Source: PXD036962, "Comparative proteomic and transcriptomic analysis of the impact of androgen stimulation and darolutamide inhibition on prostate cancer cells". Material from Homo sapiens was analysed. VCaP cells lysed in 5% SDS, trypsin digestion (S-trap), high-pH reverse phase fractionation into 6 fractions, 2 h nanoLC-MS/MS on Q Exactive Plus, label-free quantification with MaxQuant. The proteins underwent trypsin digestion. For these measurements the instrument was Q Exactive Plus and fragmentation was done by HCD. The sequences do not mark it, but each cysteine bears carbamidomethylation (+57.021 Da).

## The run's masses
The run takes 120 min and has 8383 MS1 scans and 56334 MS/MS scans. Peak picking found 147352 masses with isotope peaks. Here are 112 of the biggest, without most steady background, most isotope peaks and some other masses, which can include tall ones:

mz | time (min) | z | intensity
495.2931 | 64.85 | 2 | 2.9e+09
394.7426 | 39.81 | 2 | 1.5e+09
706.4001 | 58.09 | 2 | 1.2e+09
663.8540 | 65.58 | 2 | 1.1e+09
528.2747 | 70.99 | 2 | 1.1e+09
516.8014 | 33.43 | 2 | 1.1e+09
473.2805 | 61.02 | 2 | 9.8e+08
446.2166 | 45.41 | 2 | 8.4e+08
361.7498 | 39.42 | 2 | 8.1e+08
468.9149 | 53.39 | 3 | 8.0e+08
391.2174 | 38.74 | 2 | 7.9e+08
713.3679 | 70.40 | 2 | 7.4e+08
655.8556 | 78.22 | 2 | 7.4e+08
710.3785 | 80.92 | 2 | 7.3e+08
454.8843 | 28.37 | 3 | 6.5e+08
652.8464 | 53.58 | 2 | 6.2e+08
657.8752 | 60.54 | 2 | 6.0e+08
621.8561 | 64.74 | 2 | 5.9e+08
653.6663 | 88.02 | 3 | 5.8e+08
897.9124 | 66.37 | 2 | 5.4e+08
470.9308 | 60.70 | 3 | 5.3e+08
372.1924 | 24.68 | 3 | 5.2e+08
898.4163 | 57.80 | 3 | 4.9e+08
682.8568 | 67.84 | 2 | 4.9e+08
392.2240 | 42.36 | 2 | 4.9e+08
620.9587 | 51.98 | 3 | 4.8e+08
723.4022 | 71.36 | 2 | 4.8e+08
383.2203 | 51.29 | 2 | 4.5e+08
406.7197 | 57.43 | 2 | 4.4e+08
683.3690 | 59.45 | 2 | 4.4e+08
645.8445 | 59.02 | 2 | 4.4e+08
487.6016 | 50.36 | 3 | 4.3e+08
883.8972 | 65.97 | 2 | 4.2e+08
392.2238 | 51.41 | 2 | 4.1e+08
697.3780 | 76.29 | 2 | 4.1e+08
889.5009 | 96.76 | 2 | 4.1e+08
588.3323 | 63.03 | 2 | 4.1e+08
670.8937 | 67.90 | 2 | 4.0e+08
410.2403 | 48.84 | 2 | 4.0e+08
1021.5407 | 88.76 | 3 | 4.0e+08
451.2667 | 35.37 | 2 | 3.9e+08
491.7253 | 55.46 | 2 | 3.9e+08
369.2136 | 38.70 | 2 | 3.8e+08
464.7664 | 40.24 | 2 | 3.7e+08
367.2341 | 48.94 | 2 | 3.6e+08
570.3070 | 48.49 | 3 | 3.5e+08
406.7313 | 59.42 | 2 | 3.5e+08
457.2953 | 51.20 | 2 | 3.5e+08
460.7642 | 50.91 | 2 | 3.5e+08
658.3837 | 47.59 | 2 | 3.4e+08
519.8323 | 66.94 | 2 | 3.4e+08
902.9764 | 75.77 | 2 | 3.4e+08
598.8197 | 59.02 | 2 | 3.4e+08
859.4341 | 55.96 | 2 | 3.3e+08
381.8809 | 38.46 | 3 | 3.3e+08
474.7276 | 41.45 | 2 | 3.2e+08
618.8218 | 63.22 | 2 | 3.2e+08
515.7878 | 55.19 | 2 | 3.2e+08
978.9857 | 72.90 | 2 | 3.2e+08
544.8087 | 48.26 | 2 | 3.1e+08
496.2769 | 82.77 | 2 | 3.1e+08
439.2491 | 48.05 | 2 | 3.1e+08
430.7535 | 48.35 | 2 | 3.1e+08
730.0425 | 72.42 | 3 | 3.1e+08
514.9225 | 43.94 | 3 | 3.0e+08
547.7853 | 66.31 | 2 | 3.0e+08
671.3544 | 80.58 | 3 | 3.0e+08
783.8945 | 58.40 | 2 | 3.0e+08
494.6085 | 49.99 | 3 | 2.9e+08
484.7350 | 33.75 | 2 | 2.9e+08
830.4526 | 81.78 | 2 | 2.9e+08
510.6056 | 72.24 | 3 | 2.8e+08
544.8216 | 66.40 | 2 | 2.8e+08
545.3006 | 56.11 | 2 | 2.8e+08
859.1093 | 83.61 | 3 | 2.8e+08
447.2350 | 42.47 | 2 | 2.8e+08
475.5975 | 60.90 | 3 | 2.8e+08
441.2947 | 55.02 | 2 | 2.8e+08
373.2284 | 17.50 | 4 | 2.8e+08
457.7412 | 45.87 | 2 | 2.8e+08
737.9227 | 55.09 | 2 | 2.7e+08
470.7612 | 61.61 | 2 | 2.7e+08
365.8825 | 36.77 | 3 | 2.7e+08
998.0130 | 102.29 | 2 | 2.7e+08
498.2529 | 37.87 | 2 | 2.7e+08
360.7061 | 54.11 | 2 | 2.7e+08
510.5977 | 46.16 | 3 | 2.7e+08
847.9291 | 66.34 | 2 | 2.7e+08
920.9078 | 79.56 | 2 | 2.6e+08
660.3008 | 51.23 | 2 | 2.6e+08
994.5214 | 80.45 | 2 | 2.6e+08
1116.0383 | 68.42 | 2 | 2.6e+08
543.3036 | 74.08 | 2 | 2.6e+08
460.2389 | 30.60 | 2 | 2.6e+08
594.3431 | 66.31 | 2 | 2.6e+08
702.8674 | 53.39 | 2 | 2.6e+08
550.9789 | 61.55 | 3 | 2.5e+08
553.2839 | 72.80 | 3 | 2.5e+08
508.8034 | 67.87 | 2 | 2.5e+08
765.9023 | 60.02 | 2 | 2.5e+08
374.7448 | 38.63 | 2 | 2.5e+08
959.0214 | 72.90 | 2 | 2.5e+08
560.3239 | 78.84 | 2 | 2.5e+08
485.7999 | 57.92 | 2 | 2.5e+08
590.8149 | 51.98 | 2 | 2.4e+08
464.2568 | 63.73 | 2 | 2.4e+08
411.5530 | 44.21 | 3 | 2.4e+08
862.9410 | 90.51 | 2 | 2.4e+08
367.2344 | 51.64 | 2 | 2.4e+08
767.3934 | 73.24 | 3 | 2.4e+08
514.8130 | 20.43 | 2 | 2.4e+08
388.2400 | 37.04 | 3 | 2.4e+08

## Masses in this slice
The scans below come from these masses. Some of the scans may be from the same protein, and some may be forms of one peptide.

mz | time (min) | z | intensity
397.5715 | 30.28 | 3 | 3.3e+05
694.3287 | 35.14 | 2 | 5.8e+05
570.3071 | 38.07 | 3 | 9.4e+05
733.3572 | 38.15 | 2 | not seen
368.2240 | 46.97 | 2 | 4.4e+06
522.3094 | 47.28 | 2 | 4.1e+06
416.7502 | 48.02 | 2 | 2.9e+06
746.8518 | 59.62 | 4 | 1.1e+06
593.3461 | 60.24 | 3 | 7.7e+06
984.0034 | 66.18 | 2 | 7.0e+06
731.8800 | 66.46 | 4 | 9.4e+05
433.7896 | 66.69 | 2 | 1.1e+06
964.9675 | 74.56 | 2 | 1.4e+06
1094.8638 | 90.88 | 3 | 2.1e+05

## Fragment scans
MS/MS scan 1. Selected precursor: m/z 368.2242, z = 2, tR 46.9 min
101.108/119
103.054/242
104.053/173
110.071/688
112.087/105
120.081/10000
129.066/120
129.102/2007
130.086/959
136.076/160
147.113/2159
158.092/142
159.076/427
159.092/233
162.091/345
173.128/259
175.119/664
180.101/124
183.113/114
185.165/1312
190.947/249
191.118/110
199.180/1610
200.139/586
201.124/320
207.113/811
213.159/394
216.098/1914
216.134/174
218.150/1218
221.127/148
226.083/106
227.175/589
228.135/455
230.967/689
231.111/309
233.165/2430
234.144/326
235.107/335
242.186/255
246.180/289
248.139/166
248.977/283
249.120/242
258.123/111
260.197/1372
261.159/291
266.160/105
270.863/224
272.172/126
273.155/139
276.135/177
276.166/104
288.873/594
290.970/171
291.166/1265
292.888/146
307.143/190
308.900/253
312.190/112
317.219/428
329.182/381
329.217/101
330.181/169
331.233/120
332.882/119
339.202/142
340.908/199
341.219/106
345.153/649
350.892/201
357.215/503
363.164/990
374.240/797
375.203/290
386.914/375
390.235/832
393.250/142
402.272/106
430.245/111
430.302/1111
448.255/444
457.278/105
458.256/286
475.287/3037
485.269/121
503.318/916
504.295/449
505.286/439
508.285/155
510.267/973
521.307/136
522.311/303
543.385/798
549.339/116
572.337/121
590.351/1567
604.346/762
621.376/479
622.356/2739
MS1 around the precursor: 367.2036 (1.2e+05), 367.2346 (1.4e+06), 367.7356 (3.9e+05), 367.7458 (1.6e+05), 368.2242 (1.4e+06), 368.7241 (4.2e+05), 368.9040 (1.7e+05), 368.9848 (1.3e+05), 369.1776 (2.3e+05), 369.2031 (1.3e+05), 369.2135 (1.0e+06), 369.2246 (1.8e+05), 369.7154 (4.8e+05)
Best match: IFIAGSK 80%; alternatively FLALGSK 15%
Different peptides fit this precursor.
Source protein: Mitogen-activated protein kinase kinase kinase 14 (MAP3K14, Q99558), if the peptide is right
Labelled peaks (first sequence): y1 147.113, y2 234.144, y3 291.166, y5 475.287, y6 622.356, b2 261.159, b3 374.240, y1-H2O 129.102, y1-NH3 130.086, y2-H2O 216.134, y3-H2O 273.155, y5-H2O 457.278, y5-NH3 458.256, y6-H2O 604.346, a2 233.165, int AG 129.066, int AGS 216.098, int IAGS 329.182, K immonium 101.108, F immonium 120.081

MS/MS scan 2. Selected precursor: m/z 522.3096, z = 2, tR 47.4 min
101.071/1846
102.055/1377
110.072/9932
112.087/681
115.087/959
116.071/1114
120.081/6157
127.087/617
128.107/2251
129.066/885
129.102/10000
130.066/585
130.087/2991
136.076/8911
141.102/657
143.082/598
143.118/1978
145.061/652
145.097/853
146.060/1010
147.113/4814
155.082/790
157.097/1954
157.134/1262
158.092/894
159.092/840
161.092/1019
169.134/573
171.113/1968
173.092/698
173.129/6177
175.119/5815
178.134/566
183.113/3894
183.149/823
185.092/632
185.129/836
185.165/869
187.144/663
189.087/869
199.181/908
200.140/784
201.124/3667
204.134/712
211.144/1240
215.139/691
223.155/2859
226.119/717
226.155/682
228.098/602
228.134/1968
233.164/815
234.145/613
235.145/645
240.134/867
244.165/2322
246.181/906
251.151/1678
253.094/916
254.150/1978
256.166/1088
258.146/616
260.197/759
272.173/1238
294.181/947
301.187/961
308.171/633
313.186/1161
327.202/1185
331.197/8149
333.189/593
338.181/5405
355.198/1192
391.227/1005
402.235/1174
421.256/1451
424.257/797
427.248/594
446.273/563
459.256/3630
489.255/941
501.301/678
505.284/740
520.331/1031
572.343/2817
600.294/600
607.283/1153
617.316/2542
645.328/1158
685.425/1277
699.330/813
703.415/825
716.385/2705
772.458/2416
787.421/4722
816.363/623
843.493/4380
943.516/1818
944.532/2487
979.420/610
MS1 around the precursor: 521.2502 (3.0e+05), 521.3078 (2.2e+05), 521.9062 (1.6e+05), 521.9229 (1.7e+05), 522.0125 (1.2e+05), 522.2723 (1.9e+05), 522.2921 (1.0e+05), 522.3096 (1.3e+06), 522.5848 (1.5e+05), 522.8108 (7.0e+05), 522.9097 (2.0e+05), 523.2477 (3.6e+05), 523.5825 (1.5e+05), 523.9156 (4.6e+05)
Best match: VTASLLGAPSK 99%
Source protein: Serine/threonine-protein kinase MRCK beta (CDC42BPB, Q9Y5S2)
Labelled peaks: y1 147.113, y2 234.145, y3 331.197, y4 402.235, y5 459.256, y6 572.343, y7 685.425, y8 772.458, y9 843.493, b2 201.124, y1-H2O 129.102, y1-NH3 130.087, y3-H2O 313.186, b2-H2O 183.113, b3-H2O 254.150, a2 173.129, a3 244.165, int GAP 226.119

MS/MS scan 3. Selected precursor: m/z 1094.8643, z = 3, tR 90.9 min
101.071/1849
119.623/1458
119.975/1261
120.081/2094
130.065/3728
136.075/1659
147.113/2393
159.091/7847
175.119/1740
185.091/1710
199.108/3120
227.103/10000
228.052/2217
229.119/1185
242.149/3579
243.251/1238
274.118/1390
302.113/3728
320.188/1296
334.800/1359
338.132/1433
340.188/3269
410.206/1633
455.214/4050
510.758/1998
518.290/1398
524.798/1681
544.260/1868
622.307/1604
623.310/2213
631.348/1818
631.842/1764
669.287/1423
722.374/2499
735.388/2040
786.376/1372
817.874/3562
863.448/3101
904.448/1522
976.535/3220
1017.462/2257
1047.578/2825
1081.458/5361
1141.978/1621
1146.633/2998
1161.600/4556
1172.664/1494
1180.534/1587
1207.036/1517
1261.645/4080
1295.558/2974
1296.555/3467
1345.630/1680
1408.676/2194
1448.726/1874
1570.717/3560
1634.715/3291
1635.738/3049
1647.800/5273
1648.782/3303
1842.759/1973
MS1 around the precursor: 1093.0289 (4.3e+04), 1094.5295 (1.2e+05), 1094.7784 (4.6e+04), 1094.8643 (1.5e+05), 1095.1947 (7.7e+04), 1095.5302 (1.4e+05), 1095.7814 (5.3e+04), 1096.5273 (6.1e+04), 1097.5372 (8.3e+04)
Best match: IQLWGHQIAVDWAEPEIDVDEDVM[+15.9949]ETVK as its M+1 isotope 99%
Source protein: RNA-binding protein 47 (RBM47, A0AV96)
Labelled peaks: y1 147.113, y5 623.310, y6 722.374, y9 1081.458, y10 1180.534, y11 1295.558, y14 1634.715, y14^2+ 817.874, b2 242.149, b6 735.388, b7 863.448, b8 976.535, b9 1047.578, b10 1146.633, b11 1261.645, b11^2+ 631.348, b14 1647.800, y7-H2O^2+ 410.206, int EP-CO 199.108, int EP 227.103, int ID 229.119, int DW-CO 274.118, int DW 302.113, int PEI 340.188, int PEID 455.214, Q immonium 101.071, W immonium 159.091, y11 isotope 1296.555

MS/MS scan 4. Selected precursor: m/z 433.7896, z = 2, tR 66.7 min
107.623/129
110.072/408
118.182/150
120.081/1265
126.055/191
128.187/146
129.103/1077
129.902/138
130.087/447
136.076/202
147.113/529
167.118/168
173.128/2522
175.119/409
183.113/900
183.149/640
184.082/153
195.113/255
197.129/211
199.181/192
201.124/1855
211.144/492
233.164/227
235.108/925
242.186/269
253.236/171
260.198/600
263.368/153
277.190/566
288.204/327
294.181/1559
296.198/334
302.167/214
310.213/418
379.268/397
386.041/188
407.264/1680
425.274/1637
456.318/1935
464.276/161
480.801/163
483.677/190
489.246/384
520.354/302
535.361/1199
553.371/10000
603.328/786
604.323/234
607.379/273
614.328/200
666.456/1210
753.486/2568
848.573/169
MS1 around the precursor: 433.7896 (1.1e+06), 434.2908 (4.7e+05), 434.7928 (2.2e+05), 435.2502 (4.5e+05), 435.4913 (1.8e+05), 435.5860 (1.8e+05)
Best match: ISLPPVLK 99%
Source protein: General transcription factor IIH subunit 3 (GTF2H3, Q13889)
Labelled peaks: y1 147.113, y2 260.198, y4 456.318, y5 553.371, y5^2+ 277.190, y6 666.456, y7 753.486, b2 201.124, b6 607.379, y1-H2O 129.103, y1-NH3 130.087, y2-H2O 242.186, b2-H2O 183.113, b3-H2O 296.198, a2 173.128, precursor-NH3^2+ 425.274, int PP-CO 167.118, int LP-CO 183.149, int PP 195.113, int PV 197.129, int LP 211.144, int PPV 294.181, int PVL 310.213, int LPPV 407.264

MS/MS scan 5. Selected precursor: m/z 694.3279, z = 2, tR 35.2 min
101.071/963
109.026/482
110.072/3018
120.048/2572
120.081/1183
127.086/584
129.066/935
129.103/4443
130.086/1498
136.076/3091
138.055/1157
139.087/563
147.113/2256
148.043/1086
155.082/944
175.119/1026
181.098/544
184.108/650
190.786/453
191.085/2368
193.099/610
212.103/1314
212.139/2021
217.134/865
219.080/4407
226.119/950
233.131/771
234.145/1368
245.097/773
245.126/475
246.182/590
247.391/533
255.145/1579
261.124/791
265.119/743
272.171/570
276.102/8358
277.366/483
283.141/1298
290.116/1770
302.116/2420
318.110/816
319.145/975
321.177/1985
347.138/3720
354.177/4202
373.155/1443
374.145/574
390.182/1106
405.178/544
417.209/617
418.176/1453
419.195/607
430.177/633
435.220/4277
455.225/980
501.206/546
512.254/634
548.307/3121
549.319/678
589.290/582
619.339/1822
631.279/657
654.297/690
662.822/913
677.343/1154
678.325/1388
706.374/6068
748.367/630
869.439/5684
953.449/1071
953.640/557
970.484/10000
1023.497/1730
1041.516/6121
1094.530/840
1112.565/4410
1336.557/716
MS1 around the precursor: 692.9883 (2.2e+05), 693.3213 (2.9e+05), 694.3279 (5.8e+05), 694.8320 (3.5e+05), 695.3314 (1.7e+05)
Best match: GAM[+15.9949]AATYSALNSSK 99%
Source protein: Ribosomal protein S6 kinase alpha-1 (RPS6KA1, Q15418)
Labelled peaks: y1 147.113, y2 234.145, y3 321.177, y4 435.220, y5 548.307, y6 619.339, y7 706.374, y8 869.439, y9 970.484, y10 1041.516, y11 1112.565, b2 129.066, b3 276.102, b4 347.138, b5 418.176, b10 953.449, y1-H2O 129.103, y1-NH3 130.086, y4-H2O 417.209, y10-H2O^2+ 512.254, b3-CH4SO 212.103, b4-CH4SO 283.141, b5-CH4SO 354.177, b6-CH4SO 455.225, a2 101.071, a4 319.145, a5 390.182, int AM[+15.9949]-CO 191.085, int AM[+15.9949] 219.080, int TY 265.119, int AM[+15.9949]A 290.116, Y immonium 136.076

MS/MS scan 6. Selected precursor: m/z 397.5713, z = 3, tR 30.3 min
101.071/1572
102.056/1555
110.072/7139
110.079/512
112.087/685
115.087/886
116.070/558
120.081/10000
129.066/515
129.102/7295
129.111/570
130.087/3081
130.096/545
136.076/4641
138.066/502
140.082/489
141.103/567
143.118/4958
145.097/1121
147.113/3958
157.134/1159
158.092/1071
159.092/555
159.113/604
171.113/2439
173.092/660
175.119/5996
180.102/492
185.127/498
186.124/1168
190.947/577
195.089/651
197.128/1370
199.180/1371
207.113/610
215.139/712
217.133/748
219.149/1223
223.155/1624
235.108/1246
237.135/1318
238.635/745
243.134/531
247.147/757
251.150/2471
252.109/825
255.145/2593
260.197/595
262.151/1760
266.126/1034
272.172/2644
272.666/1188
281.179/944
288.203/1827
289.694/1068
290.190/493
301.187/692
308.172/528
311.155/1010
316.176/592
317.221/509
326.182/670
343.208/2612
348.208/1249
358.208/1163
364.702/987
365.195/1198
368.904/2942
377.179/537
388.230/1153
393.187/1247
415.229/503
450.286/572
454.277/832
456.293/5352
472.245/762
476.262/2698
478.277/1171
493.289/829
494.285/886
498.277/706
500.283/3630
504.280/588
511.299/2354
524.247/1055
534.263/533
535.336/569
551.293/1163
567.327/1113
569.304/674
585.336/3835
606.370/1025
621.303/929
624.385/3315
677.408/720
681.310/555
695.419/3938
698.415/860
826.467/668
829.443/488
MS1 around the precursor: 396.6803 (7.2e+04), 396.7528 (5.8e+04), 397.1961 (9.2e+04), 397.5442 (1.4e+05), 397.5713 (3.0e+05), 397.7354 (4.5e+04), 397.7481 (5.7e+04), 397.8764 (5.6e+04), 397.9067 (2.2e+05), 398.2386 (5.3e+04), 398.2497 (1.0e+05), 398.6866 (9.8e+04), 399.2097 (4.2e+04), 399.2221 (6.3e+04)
Best match: KVHQIELAPR 99%
Source protein: Serine/threonine-protein kinase MRCK beta (CDC42BPB, Q9Y5S2)
Labelled peaks: y1 175.119, y2 272.172, y3 343.208, y4 456.293, y5 585.336, y6 698.415, y7 826.467, b4 493.289, b4^2+ 247.147, b5 606.370, y1-NH3 158.092, y2-NH3 255.145, y3-NH3 326.182, y5-H2O 567.327, b3-NH3 348.208, b4-NH3 476.262, b4-NH3^2+ 238.635, b9-NH3^2+ 500.283, int VHQ 365.195, int VHQI 478.277, Q immonium 101.071, E immonium 102.056, H immonium 110.072, R-NH3 immonium 112.087

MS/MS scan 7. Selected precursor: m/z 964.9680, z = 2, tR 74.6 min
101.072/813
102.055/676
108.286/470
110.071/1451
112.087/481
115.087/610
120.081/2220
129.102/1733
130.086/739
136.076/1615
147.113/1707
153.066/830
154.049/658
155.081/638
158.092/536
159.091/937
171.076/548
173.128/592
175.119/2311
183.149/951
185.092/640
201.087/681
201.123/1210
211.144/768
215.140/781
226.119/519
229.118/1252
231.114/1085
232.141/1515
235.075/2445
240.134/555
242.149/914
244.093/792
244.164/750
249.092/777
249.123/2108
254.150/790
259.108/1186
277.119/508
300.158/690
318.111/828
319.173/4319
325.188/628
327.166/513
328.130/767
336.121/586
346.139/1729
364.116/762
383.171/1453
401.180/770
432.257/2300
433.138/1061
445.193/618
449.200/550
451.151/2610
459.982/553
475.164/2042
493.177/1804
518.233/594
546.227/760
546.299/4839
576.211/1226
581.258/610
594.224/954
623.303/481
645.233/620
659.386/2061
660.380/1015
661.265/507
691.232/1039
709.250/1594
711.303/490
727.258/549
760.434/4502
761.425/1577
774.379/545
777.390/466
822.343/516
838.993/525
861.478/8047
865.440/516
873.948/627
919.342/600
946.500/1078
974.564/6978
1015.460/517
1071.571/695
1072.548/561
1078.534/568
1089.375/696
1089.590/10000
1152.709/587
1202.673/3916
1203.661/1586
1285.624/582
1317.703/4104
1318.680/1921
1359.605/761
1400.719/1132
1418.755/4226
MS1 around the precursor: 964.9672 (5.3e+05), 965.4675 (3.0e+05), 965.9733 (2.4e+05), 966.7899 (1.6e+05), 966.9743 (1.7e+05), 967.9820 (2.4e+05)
Best match: EFSM[+15.9949]TDIDLTTLNISGR 99%
Source protein: GA-binding protein alpha chain (GABPA, Q06546)
Labelled peaks: y1 175.119, y2 232.141, y3 319.173, y4 432.257, y5 546.299, y6 659.386, y7 760.434, y8 861.478, y9 974.564, y10 1089.590, y11 1202.673, y12 1317.703, y13 1418.755, b2 277.119, b6 727.258, y1-NH3 158.092, y10-H2O 1071.571, b2-H2O 259.108, b3-H2O 346.139, b4-H2O 493.177, b5-H2O 594.224, b6-H2O 709.250, a1 102.055, a2 249.123, int IS-CO 173.128, int IS 201.123, int LT 215.140, int DI 229.118, int SM[+15.9949] 235.075, int M[+15.9949]T 249.092, int SM[+15.9949]T-H2O 318.111, int SM[+15.9949]T 336.121, int M[+15.9949]TD 364.116, int TDID 445.193, int SM[+15.9949]TD 451.151, R-NH3 immonium 112.087, F immonium 120.081

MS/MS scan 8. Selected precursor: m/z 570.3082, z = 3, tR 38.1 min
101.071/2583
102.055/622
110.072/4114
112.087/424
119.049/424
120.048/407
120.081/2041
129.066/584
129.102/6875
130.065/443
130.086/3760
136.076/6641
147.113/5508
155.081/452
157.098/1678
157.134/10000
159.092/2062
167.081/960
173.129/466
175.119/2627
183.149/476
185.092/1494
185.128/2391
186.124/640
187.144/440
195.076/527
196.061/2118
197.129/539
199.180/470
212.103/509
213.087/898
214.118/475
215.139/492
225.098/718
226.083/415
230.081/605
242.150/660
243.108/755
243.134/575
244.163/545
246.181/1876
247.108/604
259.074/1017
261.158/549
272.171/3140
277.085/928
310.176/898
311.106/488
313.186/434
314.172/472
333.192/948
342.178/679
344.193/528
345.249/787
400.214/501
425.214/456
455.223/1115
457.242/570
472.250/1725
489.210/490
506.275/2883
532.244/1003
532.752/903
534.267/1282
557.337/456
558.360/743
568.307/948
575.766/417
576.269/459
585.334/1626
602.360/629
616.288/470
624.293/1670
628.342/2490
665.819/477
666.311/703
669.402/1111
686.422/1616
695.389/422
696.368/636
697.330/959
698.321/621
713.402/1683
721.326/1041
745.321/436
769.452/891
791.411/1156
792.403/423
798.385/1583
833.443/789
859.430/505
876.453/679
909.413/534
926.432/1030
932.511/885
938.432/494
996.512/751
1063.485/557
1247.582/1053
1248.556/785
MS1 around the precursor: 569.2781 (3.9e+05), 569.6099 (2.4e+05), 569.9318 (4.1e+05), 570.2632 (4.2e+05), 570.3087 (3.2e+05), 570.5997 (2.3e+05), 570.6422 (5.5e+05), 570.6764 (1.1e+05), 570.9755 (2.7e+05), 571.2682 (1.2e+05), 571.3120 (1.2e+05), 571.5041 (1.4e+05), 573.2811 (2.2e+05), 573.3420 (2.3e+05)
Best match: KTNQLQYM[+15.9949]QNVVVK 99%
Source protein: Bromodomain-containing protein 3 (BRD3, Q15059)
Labelled peaks: y1 147.113, y2 246.181, y3 345.249, y3^2+ 173.129, y5 558.360, y6 686.422, y7 833.443, y8 996.512, b3 344.193, b4 472.250, b5 585.334, b6 713.402, b7 876.453, b9^2+ 576.269, y1-H2O 129.102, y1-NH3 130.086, y6-NH3 669.402, y7-CH4SO 769.452, b4-NH3 455.223, b5-NH3 568.307, b6-H2O 695.389, b6-NH3 696.368, b7-NH3 859.430, b10-H2O 1247.582, b10-NH3 1248.556, b10-H2O^2+ 624.293, a5 557.337, int NVV 313.186, int QNV 342.178, int TNQL 457.242, int M[+15.9949]QNV 489.210, Q immonium 101.071, Y immonium 136.076

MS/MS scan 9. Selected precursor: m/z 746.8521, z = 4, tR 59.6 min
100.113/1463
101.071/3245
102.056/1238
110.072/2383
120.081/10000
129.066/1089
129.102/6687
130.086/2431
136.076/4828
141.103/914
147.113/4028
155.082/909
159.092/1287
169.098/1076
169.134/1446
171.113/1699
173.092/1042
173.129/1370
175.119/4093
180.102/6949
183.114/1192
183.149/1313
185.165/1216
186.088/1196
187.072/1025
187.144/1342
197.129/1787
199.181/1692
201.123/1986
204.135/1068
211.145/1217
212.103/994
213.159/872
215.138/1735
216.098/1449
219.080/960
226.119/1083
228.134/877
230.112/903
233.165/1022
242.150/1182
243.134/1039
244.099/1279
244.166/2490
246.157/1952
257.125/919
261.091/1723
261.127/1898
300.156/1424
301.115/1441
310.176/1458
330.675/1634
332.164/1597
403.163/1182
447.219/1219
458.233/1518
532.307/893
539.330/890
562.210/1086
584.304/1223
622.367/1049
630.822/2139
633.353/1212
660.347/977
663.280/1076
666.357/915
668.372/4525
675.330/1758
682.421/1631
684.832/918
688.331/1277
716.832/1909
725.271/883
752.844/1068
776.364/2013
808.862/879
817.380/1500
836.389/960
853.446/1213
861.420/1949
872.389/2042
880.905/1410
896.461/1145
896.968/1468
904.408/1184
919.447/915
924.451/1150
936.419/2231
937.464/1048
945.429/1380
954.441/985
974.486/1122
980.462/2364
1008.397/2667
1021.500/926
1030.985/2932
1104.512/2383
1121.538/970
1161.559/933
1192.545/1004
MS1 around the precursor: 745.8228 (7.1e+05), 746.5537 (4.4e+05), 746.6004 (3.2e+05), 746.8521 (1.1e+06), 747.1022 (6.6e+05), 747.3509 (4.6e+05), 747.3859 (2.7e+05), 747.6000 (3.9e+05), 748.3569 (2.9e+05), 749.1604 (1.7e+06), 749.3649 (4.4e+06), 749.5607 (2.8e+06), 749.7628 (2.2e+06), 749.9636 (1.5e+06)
Best match: unknown

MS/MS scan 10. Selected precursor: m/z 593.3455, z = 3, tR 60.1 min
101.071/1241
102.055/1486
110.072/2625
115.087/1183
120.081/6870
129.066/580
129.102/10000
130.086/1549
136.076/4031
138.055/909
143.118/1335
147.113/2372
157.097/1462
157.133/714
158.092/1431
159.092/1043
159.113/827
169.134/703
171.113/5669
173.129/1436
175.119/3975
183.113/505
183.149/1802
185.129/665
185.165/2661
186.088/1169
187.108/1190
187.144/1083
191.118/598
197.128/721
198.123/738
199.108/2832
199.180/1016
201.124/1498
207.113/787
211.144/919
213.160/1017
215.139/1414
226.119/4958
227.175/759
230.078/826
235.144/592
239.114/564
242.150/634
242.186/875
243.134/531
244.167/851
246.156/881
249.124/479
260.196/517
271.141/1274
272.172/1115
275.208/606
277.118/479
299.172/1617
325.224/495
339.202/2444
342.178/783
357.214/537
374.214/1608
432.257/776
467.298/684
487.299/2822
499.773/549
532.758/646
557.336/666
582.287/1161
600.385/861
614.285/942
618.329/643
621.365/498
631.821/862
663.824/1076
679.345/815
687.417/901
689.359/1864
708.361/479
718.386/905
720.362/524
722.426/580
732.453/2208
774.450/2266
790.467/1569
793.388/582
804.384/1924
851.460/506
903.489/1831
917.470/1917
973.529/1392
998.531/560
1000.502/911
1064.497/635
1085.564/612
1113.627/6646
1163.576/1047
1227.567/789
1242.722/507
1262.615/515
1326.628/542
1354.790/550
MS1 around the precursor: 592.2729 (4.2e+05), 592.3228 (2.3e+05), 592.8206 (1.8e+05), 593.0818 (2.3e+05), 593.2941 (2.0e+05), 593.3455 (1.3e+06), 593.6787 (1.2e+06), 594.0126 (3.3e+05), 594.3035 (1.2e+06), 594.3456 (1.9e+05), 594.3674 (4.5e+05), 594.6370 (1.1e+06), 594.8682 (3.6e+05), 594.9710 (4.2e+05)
Best match: PTPQLKPIESSILAQR 98%
Source protein: Ribosomal protein S6 kinase alpha-1 (RPS6KA1, Q15418)
Labelled peaks: y1 175.119, y3 374.214, y4 487.299, y5 600.385, y6 687.417, y7 774.450, y8 903.489, y10 1113.627, y11^2+ 621.365, y14^2+ 790.467, b2 199.108, y1-NH3 158.092, a2 171.113, int PQL 339.202, int PQLK 467.298, Q immonium 101.071, E immonium 102.055

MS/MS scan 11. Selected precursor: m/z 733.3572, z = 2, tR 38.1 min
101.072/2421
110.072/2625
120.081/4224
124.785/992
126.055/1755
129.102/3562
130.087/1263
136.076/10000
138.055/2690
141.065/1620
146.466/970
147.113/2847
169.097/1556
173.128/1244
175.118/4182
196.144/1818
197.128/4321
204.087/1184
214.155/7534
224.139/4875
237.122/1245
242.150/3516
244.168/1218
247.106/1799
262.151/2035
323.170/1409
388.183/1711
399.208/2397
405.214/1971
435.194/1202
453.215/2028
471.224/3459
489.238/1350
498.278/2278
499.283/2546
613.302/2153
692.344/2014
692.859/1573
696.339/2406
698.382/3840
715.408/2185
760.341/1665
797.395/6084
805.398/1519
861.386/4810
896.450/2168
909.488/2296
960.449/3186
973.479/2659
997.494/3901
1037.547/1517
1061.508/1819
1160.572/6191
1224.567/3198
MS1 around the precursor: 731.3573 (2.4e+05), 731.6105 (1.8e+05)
Best match: QLYTVTM[+15.9949]DVHSR 99%
Source protein: RNA cytidine acetyltransferase (NAT10, Q9H0A0)
Labelled peaks: y1 175.118, y2 262.151, y3 399.208, y4 498.278, y5 613.302, y6 760.341, y7 861.386, y8 960.449, y9 1061.508, y10 1224.567, b2 242.150, b3 405.214, y6-CH4SO 696.339, y7-CH4SO 797.395, y10-CH4SO 1160.572, b2-H2O 224.139, b3-NH3 388.183, b4-NH3 489.238, a1 101.072, a2 214.155, H immonium 110.072, Y immonium 136.076

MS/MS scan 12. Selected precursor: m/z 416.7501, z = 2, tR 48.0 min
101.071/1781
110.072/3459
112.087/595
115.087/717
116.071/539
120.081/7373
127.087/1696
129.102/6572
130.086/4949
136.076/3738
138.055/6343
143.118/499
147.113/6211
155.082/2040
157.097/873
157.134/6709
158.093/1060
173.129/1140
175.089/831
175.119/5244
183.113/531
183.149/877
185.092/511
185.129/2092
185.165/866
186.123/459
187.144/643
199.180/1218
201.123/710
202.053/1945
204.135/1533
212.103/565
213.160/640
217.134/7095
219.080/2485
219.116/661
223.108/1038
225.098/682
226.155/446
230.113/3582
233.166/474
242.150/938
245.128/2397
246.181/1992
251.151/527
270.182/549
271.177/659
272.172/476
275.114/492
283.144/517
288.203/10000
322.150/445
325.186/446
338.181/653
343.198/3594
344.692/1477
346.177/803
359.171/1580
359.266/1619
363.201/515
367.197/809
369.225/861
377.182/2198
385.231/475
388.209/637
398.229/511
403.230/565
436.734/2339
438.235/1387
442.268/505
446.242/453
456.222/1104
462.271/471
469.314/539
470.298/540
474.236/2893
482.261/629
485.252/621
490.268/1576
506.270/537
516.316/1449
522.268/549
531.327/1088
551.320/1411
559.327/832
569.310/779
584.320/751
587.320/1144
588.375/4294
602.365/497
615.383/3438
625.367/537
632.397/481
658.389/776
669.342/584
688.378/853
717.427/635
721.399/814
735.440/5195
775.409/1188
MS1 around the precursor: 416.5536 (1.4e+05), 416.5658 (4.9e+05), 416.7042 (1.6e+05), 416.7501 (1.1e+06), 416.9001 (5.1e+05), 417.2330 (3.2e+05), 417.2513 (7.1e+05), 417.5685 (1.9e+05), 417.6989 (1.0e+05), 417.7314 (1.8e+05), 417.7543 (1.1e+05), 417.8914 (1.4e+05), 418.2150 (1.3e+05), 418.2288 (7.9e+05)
Best match: PFTQLVK 99%
Source protein: Serine/threonine-protein kinase MRCK beta (CDC42BPB, Q9Y5S2)
Labelled peaks: y1 147.113, y2 246.181, y3 359.266, y5 588.375, y6 735.440, b2 245.128, b3 346.177, b4 474.236, b5 587.320, y1-H2O 129.102, y1-NH3 130.086, y4-H2O 469.314, y4-NH3 470.298, y6-H2O 717.427, b4-H2O 456.222, b5-H2O 569.310, a2 217.134, a4 446.242, a5 559.327, int TQL-H2O 325.186, int TQL 343.198, int FTQ-H2O 359.171, int FTQ 377.182, int TQLV 442.268, int FTQL 490.268, Q immonium 101.071, F immonium 120.081

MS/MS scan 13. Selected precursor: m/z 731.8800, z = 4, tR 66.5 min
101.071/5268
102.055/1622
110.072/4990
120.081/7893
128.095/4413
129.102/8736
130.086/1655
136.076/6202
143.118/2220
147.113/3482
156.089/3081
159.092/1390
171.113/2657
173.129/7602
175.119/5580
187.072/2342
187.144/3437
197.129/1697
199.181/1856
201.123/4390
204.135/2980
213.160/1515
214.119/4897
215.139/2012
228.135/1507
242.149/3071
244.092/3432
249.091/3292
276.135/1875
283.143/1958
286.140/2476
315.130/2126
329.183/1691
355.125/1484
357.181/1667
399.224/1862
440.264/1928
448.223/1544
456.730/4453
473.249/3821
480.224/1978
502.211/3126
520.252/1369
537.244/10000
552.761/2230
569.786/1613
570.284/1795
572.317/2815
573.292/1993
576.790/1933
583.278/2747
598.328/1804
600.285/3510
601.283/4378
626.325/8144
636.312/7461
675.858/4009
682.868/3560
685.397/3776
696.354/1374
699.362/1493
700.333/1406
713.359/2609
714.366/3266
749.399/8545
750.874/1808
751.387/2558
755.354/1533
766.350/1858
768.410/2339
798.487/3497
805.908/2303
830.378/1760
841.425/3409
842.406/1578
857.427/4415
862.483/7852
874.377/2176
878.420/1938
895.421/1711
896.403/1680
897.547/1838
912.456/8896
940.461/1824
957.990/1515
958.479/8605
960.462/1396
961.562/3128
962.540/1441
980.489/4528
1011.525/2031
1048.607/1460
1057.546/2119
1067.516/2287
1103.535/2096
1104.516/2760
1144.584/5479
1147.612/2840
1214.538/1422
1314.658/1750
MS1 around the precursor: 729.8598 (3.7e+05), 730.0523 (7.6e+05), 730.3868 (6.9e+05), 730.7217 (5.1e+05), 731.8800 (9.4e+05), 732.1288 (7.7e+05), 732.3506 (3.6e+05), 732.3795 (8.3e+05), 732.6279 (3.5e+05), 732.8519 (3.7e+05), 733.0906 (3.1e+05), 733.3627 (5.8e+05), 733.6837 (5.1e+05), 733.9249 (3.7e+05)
Best match: KQQNVDQAVATLQGEGLSVTGTVCHVGK 99%
Source protein: Dehydrogenase/reductase SDR family member 4 (DHRS4, Q9BTZ2) (or a close relative)
Labelled peaks: y1 147.113, y2 204.135, y4 440.264, y5 600.285, y6 699.362, y8 857.427, y9 958.479, y10 1057.546, y11 1144.584, y13 1314.658, y15^2+ 750.874, b5 598.328, b6 713.359, b6^2+ 357.181, b7 841.425, b8 912.456, b8^2+ 456.730, b9 1011.525, b15^2+ 805.908, y1-H2O 129.102, y1-NH3 130.086, y9-H2O 940.461, b2-H2O^2+ 120.081, b8-NH3 895.421, b8-NH3^2+ 448.223, int AVA 242.149, int GEG 244.092, int DQA 315.130, Q immonium 101.071, E immonium 102.055, H immonium 110.072

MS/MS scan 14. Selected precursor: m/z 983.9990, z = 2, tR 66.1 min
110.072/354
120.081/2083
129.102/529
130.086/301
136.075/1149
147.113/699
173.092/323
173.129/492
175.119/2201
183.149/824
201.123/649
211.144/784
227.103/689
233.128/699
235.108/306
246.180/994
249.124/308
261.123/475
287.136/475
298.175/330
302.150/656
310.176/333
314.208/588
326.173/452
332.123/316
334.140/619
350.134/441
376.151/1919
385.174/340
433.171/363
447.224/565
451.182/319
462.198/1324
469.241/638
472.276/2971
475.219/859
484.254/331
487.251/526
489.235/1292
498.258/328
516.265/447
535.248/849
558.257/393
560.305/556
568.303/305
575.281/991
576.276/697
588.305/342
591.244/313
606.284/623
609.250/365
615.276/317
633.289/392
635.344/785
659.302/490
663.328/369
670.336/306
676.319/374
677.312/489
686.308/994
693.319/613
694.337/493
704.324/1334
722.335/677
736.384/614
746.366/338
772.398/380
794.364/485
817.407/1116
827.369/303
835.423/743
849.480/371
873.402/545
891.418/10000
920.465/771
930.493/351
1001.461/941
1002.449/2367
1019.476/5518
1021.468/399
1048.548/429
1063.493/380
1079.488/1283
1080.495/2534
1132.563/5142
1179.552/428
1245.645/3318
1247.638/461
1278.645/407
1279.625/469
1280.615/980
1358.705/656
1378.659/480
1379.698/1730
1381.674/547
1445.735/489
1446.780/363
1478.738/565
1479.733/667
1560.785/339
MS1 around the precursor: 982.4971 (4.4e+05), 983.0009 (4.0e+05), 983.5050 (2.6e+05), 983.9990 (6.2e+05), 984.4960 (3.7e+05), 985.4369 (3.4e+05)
Best match: ATFSDSLLIQPTSAGSTDR 90%
Source protein: Isoform 4 of Microtubule-associated protein 2 (MAP2, P11137-4)
Labelled peaks: y1 175.119, y5 535.248, y6 606.284, y7 693.319, y8 794.364, y9 891.418, y10 1019.476, y11 1132.563, y12 1245.645, y15 1560.785, b2 173.092, b6 609.250, b7 722.335, b8 835.423, y9-H2O 873.402, y10-H2O 1001.461, y10-NH3 1002.449, b3-H2O 302.150, b6-H2O 591.244, b7-H2O 704.324, b8-H2O 817.407, b9-H2O 930.493, a7 694.337, int SL-CO 173.129, int SL 201.123, int FS 235.108, int TF 249.124, int SLL 314.208, int FSD-H2O 332.123, int FSD 350.134, int TFSD 451.182, F immonium 120.081
Likely co-fragmented peptide: LPYDVTTEQALTYPEVK (2+), giving y1 147.113, b2 211.144, y2 246.180, y4 472.276, b4 489.235, b5 588.305, y5 635.344, y6 736.384, y12 1379.698

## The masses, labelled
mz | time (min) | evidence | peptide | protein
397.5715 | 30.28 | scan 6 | KVHQIELAPR | CDC42BPB
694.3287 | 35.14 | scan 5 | GAM[+15.9949]AATYSALNSSK | RPS6KA1
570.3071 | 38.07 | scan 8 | KTNQLQYM[+15.9949]QNVVVK | BRD3
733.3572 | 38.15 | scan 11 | QLYTVTM[+15.9949]DVHSR | NAT10
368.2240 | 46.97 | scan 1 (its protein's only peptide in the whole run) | IFIAGSK (uncertain) | MAP3K14, if the peptide is right (rests on one peptide)
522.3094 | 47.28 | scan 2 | VTASLLGAPSK | CDC42BPB
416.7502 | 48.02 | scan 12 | PFTQLVK | CDC42BPB
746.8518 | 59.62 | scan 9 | unassigned | -
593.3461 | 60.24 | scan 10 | PTPQLKPIESSILAQR | RPS6KA1
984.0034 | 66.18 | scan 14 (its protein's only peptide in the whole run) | ATFSDSLLIQPTSAGSTDR | MAP2 (rests on one peptide)
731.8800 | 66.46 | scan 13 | KQQNVDQAVATLQGEGLSVTGTVCHVGK | DHRS4 (or a close relative)
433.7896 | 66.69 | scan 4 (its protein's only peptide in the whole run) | ISLPPVLK | GTF2H3 (rests on one peptide)
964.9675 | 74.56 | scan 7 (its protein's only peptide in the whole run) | EFSM[+15.9949]TDIDLTTLNISGR | GABPA (rests on one peptide)
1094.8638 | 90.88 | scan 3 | IQLWGHQIAVDWAEPEIDVDEDVM[+15.9949]ETVK as its M+1 isotope | RBM47

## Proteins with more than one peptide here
- Scans 2, 6 and 12: 3 peptides of Serine/threonine-protein kinase MRCK beta (CDC42BPB, Q9Y5S2). These scans cover residues 61-67, 1178-1188 and 1280-1289 of its 1711 residues.
- Scans 5 and 10: 2 peptides of Ribosomal protein S6 kinase alpha-1 (RPS6KA1, Q15418). These scans cover residues 696-725 of its 735 residues.